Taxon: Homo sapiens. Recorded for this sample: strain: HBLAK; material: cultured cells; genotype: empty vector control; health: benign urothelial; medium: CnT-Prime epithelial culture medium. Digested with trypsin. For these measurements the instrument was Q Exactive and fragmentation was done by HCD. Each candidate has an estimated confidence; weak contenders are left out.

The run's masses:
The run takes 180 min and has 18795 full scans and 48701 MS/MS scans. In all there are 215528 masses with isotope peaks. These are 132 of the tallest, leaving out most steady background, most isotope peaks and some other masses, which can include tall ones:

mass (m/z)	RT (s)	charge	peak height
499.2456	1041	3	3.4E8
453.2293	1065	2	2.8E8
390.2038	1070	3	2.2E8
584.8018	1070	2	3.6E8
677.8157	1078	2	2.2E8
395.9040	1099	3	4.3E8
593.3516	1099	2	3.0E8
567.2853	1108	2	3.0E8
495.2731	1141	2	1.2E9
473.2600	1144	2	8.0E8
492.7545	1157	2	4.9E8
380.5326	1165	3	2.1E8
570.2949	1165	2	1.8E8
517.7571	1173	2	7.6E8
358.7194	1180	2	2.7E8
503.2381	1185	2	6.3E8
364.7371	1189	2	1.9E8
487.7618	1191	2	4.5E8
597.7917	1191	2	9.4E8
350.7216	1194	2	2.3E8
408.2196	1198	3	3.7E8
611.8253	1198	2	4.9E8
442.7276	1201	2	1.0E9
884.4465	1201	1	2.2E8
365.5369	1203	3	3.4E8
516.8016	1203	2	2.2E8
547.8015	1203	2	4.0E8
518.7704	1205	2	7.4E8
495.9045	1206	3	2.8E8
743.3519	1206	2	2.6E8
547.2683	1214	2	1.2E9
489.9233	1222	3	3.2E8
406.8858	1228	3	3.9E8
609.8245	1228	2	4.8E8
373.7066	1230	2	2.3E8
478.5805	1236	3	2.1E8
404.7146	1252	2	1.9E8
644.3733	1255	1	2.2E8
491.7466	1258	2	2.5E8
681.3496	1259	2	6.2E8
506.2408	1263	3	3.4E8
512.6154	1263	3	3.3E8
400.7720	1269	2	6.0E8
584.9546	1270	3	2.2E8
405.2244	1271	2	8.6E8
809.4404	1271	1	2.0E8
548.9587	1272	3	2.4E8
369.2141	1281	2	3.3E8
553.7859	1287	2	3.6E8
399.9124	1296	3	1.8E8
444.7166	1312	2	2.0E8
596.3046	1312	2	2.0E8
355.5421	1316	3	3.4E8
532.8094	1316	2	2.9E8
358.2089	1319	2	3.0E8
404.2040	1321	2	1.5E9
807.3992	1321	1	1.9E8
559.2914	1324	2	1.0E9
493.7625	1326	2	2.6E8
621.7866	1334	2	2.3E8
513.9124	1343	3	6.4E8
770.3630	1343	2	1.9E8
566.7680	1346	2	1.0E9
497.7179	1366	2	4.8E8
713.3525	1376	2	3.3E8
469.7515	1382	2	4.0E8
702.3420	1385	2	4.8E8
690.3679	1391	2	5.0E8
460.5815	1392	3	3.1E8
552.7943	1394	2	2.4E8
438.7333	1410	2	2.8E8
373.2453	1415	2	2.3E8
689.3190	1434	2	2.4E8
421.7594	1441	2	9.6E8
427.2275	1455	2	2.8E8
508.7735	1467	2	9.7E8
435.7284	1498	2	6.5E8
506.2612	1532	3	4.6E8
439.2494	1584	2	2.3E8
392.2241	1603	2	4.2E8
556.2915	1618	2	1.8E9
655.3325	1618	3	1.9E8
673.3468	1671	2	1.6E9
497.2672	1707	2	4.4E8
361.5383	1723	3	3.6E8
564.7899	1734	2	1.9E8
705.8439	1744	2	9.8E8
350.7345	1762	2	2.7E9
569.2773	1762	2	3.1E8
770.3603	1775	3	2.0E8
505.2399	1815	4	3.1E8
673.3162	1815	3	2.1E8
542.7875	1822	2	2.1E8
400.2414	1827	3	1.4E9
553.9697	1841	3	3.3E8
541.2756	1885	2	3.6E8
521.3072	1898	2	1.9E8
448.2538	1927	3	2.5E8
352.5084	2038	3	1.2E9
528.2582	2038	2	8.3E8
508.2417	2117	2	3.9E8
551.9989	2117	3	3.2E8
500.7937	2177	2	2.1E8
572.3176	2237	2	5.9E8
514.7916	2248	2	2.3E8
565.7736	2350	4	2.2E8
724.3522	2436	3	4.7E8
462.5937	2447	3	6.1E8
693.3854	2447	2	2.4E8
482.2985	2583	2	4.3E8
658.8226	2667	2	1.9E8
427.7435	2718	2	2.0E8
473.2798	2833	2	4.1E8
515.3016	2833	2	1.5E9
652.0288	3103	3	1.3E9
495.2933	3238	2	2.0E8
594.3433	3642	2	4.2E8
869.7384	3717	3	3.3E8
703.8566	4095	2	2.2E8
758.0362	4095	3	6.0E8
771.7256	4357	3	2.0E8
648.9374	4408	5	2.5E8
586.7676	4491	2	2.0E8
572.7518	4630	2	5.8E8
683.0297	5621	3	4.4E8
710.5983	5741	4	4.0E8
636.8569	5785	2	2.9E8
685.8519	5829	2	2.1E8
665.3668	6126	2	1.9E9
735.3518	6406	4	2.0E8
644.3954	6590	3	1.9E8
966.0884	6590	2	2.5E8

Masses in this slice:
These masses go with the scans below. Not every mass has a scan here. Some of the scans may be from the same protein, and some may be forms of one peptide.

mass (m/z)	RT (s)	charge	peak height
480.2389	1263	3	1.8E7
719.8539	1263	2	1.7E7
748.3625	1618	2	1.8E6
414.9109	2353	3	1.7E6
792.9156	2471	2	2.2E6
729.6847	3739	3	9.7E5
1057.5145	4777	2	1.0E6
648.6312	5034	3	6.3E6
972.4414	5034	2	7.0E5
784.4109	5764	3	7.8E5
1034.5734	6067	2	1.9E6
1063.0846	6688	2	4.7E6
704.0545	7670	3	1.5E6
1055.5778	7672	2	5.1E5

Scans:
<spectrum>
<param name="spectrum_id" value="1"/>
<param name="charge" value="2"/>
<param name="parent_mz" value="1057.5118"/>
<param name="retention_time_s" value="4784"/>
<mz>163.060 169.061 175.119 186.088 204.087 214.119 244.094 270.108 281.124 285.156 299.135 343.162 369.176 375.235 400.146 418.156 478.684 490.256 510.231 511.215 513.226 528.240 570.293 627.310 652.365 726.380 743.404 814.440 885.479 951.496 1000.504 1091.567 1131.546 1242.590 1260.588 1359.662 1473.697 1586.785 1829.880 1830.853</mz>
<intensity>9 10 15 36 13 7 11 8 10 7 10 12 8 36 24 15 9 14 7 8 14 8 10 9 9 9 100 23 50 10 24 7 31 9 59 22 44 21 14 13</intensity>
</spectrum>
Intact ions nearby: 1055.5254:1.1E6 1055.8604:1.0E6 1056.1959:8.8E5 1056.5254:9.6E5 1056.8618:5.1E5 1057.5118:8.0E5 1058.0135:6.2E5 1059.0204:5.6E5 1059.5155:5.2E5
Peak labels: 175.119 = y1 +R, 375.235 = y3 +LS, 490.256 = y4 +D, 743.404 = y7 +PGV, 814.440 = y8 +A, 885.479 = y9 +A, 1000.504 = y10 +D, 1131.546 = y11 +M, 1260.588 = y12 +E, 1359.662 = y13 +V, 1473.697 = y14 +N, 1586.785 = y15 +I, 1829.880 = y18 +GGE, 186.088 = b2 +GQ, 285.156 = b3 +V, 528.240 = b6 +GGE, 726.380 = y7-NH3, 1242.590 = y12-H2O, 169.061 = b2-NH3, 510.231 = b6-H2O, 511.215 = b6-NH3, 214.119 = internal NV, 244.094 = internal GGE, 343.162 = internal NVE, 369.176 = internal PGVD
ID: GQVGGEINVEMDAAPGVDLSR (confident, 99%)

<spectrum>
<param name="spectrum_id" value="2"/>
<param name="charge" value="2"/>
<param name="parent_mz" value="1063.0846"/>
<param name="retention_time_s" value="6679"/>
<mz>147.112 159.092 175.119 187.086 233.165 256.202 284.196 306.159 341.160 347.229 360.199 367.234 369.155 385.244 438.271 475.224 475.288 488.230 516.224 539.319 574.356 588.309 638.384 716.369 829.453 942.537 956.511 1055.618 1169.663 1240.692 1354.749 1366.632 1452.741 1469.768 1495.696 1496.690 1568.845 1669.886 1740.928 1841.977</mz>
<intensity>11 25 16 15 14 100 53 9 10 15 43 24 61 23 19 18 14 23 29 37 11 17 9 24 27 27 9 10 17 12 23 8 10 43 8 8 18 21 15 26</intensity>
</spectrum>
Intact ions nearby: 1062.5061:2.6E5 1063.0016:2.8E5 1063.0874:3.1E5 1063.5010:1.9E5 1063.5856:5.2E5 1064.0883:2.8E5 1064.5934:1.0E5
Peak labels: 175.119 = y1 +R, 360.199 = y3 +NA, 475.224 = y4 +D, 588.309 = y5 +I, 716.369 = y6 +Q, 829.453 = y7 +L, 942.537 = y8 +L, 1055.618 = y9 +I, 1169.663 = y10 +N, 1240.692 = y11 +A, 1354.749 = y12 +N, 1469.768 = y13 +D, 1568.845 = y14 +V, 1669.886 = y15 +T, 1740.928 = y16 +A, 1841.977 = y17 +T, 284.196 = b2 +[Carbamidomethyl]-IL, 385.244 = b3 +T, 956.511 = b9, 1452.741 = y13-NH3, 367.234 = b3-H2O, 438.271 = b4-H2O, 539.319 = b5-H2O, 638.384 = b6-H2O, 256.202 = a2
ID: [Carbamidomethyl]-ILTATVDNANILLQIDNAR (possible, 60%); else another sequence or form (possible, 40%)

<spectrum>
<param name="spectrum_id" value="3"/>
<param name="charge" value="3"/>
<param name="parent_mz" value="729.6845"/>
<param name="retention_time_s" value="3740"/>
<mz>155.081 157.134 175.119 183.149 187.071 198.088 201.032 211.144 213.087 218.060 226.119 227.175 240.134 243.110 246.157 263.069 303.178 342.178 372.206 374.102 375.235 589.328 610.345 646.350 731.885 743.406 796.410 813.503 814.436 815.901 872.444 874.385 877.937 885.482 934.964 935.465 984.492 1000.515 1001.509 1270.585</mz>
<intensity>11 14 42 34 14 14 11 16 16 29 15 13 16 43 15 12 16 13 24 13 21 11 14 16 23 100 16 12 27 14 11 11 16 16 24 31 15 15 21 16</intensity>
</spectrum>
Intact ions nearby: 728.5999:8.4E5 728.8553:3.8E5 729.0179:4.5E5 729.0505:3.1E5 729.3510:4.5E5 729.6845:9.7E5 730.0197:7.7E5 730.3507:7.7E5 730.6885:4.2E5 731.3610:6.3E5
Against scan 1, this peptide measures about 73.02 Da heavier. The peaks in common include that scan's y1, y3, y7, y8, y9 and y10.
Peak labels: 175.119 = y1 +R, 375.235 = y3 +LS, 589.328 = y5 +VD, 646.350 = y6 +G, 743.406 = y7 +P, 372.206 = y7^2, 814.436 = y8 +A, 885.482 = y9 +A, 1000.515 = y10 +D, 243.110 = b2 +[Carbamidomethyl]-GQ, 342.178 = b3 +V, 155.081 = internal PG, 187.071 = internal GE, 226.119 = internal APG, 240.134 = internal AAP, 263.069 = internal M[Oxidation]D
ID: [Carbamidomethyl]-GQVGGEINVEM[Oxidation]DAAPGVDLSR (likely, 75%); else another sequence or form (unlikely, 25%)

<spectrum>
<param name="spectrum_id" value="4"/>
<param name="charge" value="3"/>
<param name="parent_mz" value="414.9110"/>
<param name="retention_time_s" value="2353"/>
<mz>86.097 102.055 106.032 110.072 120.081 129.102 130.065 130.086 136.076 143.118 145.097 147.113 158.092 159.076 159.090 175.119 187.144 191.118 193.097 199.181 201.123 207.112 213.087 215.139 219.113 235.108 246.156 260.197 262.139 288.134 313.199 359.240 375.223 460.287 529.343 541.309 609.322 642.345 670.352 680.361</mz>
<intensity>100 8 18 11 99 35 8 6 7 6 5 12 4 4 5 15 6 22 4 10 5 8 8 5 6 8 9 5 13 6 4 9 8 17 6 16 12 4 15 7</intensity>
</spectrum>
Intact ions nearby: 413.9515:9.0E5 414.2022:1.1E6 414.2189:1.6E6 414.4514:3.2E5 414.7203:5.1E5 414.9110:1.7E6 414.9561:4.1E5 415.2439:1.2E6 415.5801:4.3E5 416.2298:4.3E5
Peak labels: 175.119 = y1 +R, 246.156 = y2 +A, 359.240 = y3 +L, 460.287 = y4 +T, 313.199 = b2 +[Carbamidomethyl]-RV, 541.309 = b4 +LD, 670.352 = b5 +E, 158.092 = y1-NH3, 86.097 = imm(L/I), 102.055 = imm(E)
ID: [Carbamidomethyl]-RVLDELTLAR (likely, 70%); else another sequence or form (unlikely, 30%)

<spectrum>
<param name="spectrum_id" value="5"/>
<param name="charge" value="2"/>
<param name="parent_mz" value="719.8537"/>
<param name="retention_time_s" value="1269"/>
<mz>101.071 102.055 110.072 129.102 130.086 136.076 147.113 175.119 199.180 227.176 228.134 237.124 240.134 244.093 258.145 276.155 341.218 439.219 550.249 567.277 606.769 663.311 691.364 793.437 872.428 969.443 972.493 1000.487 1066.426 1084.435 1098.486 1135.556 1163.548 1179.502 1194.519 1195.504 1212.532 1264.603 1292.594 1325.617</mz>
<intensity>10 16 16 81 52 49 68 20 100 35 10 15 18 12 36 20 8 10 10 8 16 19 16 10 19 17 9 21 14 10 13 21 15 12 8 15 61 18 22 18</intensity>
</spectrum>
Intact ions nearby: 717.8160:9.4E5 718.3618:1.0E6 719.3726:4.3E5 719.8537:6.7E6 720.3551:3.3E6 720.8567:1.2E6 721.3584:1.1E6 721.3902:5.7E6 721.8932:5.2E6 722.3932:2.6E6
Peak labels: 147.113 = y1 +K, 276.155 = y2 +E, 439.219 = y3 +Y, 567.277 = y4 +Q, 969.443 = y7 +MRD, 1098.486 = y8 +E, 1212.532 = y9 +N, 606.769 = y9^2, 1325.617 = y10 +L, 663.311 = y10^2, 227.176 = b2 +IL, 341.218 = b3 +N, 872.428 = b7, 1000.487 = b8 +Q, 1163.548 = b9 +Y, 1292.594 = b10 +E, 129.102 = y1-H2O, 130.086 = y1-NH3, 258.145 = y2-H2O, 550.249 = y4-NH3, 1194.519 = y9-H2O, 1195.504 = y9-NH3, 199.180 = a2, 972.493 = a8, 1135.556 = a9, 1264.603 = a10, 228.134 = internal LN, 244.093 = internal NE, 101.071 = imm(Q), 102.055 = imm(E), 136.076 = imm(Y)
ID: ILNEMRDQYEK (confident, 99%)

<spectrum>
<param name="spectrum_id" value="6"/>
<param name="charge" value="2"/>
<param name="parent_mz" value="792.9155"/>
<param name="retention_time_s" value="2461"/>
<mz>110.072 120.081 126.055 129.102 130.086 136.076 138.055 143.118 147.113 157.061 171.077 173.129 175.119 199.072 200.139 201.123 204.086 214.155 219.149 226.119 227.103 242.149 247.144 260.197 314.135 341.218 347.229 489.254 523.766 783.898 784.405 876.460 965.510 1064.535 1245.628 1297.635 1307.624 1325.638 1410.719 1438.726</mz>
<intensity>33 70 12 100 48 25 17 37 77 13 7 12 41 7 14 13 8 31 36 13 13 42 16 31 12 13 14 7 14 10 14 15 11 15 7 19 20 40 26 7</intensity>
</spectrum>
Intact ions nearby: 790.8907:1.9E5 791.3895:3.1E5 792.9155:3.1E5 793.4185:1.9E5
Peak labels: 147.113 = y1 +K, 260.197 = y2 +I, 347.229 = y3 +S, 876.460 = b7, 489.254 = b8^2 +T, 1064.535 = b9 +S, 1325.638 = b12 +SSS, 1438.726 = b13 +I, 129.102 = y1-H2O, 130.086 = y1-NH3, 227.103 = b2-H2O, 314.135 = b3-H2O, 523.766 = b9-H2O^2, 1307.624 = b12-H2O, 1297.635 = a12, 1410.719 = a13, 783.898 = precursor-H2O^2, 784.405 = precursor-NH3^2, 173.129 = internal SI-CO, 201.123 = internal SI, 120.081 = imm(F)
ID: [Acetyl]-TTSIRQFTSSSSIK (probable, 90%)

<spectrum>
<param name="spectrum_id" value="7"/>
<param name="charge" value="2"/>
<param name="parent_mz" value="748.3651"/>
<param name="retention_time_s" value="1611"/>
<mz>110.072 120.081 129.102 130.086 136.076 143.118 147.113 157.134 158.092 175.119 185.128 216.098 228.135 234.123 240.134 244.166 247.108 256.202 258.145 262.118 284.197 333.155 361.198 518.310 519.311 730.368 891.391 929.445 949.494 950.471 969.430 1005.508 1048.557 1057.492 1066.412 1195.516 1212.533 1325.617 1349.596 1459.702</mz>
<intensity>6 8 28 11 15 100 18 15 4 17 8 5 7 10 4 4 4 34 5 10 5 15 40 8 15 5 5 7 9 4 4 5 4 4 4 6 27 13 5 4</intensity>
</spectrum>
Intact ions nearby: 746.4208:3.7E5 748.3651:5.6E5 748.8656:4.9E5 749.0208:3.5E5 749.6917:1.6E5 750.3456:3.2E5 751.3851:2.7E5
Against scan 5, the neutral mass is about 57.02 Da heavier. Recurring here: scan 5's y1, y7, y9 and y10. Moved by the same mass: that scan's b2 to 284.197, b7 to 929.445, b8 to 1057.492, b10 to 1349.596.
Peak labels: 147.113 = y1 +K, 969.430 = y7, 1212.533 = y9 +NE, 1325.617 = y10 +L, 284.197 = b2 +[Carbamidomethyl]-IL, 929.445 = b7, 1057.492 = b8 +Q, 1349.596 = b10 +YE, 129.102 = y1-H2O, 130.086 = y1-NH3, 258.145 = y2-H2O, 1195.516 = y9-NH3, 143.118 = a1, 256.202 = a2, 228.135 = internal LN, 136.076 = imm(Y)
ID: [Carbamidomethyl]-ILNEMRDQYEK (probable, 85%); else another sequence or form (unlikely, 15%)

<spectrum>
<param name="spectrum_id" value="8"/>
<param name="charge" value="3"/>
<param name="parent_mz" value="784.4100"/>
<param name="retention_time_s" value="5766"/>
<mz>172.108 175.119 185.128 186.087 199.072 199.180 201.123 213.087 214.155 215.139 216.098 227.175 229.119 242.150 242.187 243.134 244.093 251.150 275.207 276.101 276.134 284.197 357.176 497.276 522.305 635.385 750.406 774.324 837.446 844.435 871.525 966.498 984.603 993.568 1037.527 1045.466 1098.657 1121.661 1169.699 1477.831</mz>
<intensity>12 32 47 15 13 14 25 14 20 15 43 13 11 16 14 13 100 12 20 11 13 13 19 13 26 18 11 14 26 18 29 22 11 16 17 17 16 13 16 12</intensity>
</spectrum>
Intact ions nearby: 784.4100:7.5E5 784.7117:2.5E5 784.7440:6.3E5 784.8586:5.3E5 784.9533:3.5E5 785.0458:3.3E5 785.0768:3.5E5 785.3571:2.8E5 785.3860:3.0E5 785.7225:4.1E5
Peak labels: 275.207 = y2 +KK, 993.568 = y8, 497.276 = y8^2, 1121.661 = y9 +K, 1477.831 = y12 +ENL, 244.093 = b2 +[Carbamidomethyl]-AD, 357.176 = b3 +L, 216.098 = a2
ID: [Carbamidomethyl]-ADLEM[Oxidation]QIENLKEELAYLKK (unlikely, 35%); else another sequence or form (likely, 65%)

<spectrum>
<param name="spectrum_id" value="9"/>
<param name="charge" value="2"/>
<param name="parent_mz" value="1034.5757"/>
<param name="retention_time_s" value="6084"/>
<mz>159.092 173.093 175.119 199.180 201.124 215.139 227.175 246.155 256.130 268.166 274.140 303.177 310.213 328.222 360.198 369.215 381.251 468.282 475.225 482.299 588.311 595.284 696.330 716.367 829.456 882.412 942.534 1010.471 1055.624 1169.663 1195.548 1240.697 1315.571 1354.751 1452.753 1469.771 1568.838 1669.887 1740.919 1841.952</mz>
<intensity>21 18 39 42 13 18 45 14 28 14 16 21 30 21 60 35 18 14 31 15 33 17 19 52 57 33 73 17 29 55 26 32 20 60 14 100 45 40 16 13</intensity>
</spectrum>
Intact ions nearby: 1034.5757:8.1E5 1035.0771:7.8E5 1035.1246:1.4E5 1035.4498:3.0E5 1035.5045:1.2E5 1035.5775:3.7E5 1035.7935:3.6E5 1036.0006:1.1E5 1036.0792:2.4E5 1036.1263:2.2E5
Peak labels: 175.119 = y1 +R, 246.155 = y2 +A, 360.198 = y3 +N, 475.225 = y4 +D, 588.311 = y5 +I, 716.367 = y6 +Q, 829.456 = y7 +L, 942.534 = y8 +L, 1055.624 = y9 +I, 1169.663 = y10 +N, 1240.697 = y11 +A, 1354.751 = y12 +N, 1469.771 = y13 +D, 1568.838 = y14 +V, 1669.887 = y15 +T, 1740.919 = y16 +A, 1841.952 = y17 +T, 227.175 = b2 +IL, 328.222 = b3 +T, 1452.753 = y13-NH3, 310.213 = b3-H2O, 381.251 = b4-H2O, 482.299 = b5-H2O, 199.180 = a2, 173.093 = internal TA, 201.124 = internal TV, 215.139 = internal LT, 256.130 = internal TAT-H2O, 274.140 = internal TAT
ID: ILTATVDNANILLQIDNAR (confident, 99%)
Probably co-isolated: VDWDDRWINDVEDSYGQQWTYEQR/3 at m/z 1035.12, with 303.177 = y2, 595.284 = y4, 696.330 = y5, 882.412 = y6, 1010.471 = y7, 1195.548 = y9, 1315.571 = b10

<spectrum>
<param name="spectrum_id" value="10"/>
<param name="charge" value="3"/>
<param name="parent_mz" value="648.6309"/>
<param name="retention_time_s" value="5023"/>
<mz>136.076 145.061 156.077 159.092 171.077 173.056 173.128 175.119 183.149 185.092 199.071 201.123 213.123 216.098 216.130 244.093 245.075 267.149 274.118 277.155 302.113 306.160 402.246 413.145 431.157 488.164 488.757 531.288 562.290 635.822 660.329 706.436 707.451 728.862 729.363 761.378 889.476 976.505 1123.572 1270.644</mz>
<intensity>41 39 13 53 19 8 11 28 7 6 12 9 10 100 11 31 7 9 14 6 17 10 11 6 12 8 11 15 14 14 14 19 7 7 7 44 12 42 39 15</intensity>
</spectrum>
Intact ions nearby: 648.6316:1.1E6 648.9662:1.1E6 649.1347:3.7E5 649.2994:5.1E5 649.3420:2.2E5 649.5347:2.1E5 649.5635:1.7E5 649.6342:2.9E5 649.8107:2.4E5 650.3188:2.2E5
Peak labels: 175.119 = y1 +R, 402.246 = y3 +LN, 531.288 = y4 +E, 660.329 = y5 +E, 761.378 = y6 +T, 889.476 = y7 +K, 976.505 = y8 +S, 488.757 = y8^2, 1123.572 = y9 +F, 562.290 = y9^2, 1270.644 = y10 +F, 635.822 = y10^2, 728.862 = y11^2 +W, 173.056 = b1 +[Carbamidomethyl]-D, 244.093 = b2 +A, 488.164 = b4 +ED, 145.061 = a1, 216.098 = a2, 245.075 = internal ED, 274.118 = internal DW-CO, 302.113 = internal DW, 413.145 = internal EDW-H2O, 431.157 = internal EDW, 159.092 = imm(W), 729.363 = y11^2 iso1
ID: [Carbamidomethyl]-DAEDWFFSKTEELNR (probable, 90%)

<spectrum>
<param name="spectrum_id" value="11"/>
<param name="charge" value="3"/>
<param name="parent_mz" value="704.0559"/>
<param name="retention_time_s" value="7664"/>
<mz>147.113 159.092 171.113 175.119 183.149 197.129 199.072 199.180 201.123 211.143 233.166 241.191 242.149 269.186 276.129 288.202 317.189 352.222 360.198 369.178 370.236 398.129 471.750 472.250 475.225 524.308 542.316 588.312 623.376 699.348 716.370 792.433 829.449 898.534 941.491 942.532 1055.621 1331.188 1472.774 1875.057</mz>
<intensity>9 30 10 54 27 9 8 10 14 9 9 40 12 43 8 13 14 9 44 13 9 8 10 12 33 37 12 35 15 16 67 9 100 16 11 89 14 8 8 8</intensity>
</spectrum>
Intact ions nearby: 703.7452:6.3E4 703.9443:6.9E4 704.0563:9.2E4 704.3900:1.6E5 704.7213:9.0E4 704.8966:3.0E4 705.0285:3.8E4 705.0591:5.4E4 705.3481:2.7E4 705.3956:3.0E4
Compared with scan 9, the neutral mass is about 42.01 Da heavier. Shared peaks include scan 9's y1, y3, y4, y5, y6, y7, y8 and y9. Shifted by that mass: that scan's b2 to 269.186, b3 to 370.236.
Peak labels: 175.119 = y1 +R, 360.198 = y3 +NA, 475.225 = y4 +D, 588.312 = y5 +I, 716.370 = y6 +Q, 829.449 = y7 +L, 942.532 = y8 +L, 1055.621 = y9 +I, 269.186 = b2 +[Acetyl]-IL, 370.236 = b3 +T, 542.316 = b5 +AT, 941.491 = b9, 699.348 = y6-NH3, 352.222 = b3-H2O, 524.308 = b5-H2O, 623.376 = b6-H2O, 241.191 = a2, 201.123 = internal TV, 242.149 = internal LQ
ID: [Acetyl]-ILTATVDNANILLQIDNAR (probable, 85%); else another sequence or form (unlikely, 15%)

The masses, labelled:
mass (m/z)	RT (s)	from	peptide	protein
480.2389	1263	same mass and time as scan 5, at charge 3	ILNEMRDQYEK	KRT17 (or a close relative), a contaminant
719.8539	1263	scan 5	ILNEMRDQYEK	KRT17 (or a close relative), a contaminant
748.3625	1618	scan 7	[Carbamidomethyl]-ILNEMRDQYEK	KRT17 (or a close relative), a contaminant
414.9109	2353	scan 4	[Carbamidomethyl]-RVLDELTLAR (uncertain)	KRT17 (or a close relative), a contaminant, if the peptide is right
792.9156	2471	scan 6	[Acetyl]-TTSIRQFTSSSSIK	KRT17 (or a close relative), a contaminant
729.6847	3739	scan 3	[Carbamidomethyl]-GQVGGEINVEM[Oxidation]DAAPGVDLSR (uncertain)	KRT17 (or a close relative), a contaminant, if the peptide is right
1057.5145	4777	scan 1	GQVGGEINVEMDAAPGVDLSR	KRT17 (or a close relative), a contaminant
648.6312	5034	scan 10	[Carbamidomethyl]-DAEDWFFSKTEELNR	KRT17 (or a close relative), a contaminant
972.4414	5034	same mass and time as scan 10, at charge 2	[Carbamidomethyl]-DAEDWFFSKTEELNR	KRT17 (or a close relative), a contaminant
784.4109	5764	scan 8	[Carbamidomethyl]-ADLEM[Oxidation]QIENLKEELAYLKK (only a guess)	KRT17 (or a close relative), a contaminant, if the peptide is right
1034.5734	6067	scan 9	ILTATVDNANILLQIDNAR	KRT17 (or a close relative), a contaminant
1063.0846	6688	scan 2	[Carbamidomethyl]-ILTATVDNANILLQIDNAR (uncertain)	KRT17 (or a close relative), a contaminant, if the peptide is right
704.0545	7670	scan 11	[Acetyl]-ILTATVDNANILLQIDNAR	KRT17 (or a close relative), a contaminant
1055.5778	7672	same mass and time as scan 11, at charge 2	[Acetyl]-ILTATVDNANILLQIDNAR	KRT17 (or a close relative), a contaminant

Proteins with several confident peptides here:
- Scans 1, 5, 6, 7, 9, 10 and 11: 5 peptides of Keratin, type I cytoskeletal 17 (KRT17, Q04695), a common contaminant. These scans cover residues 2-15, 145-163, 231-262 and 270-284 of its 432 residues. 1 of the peptides could also come from a close relative. Scans 2, 3, 4 and 8 may belong here too.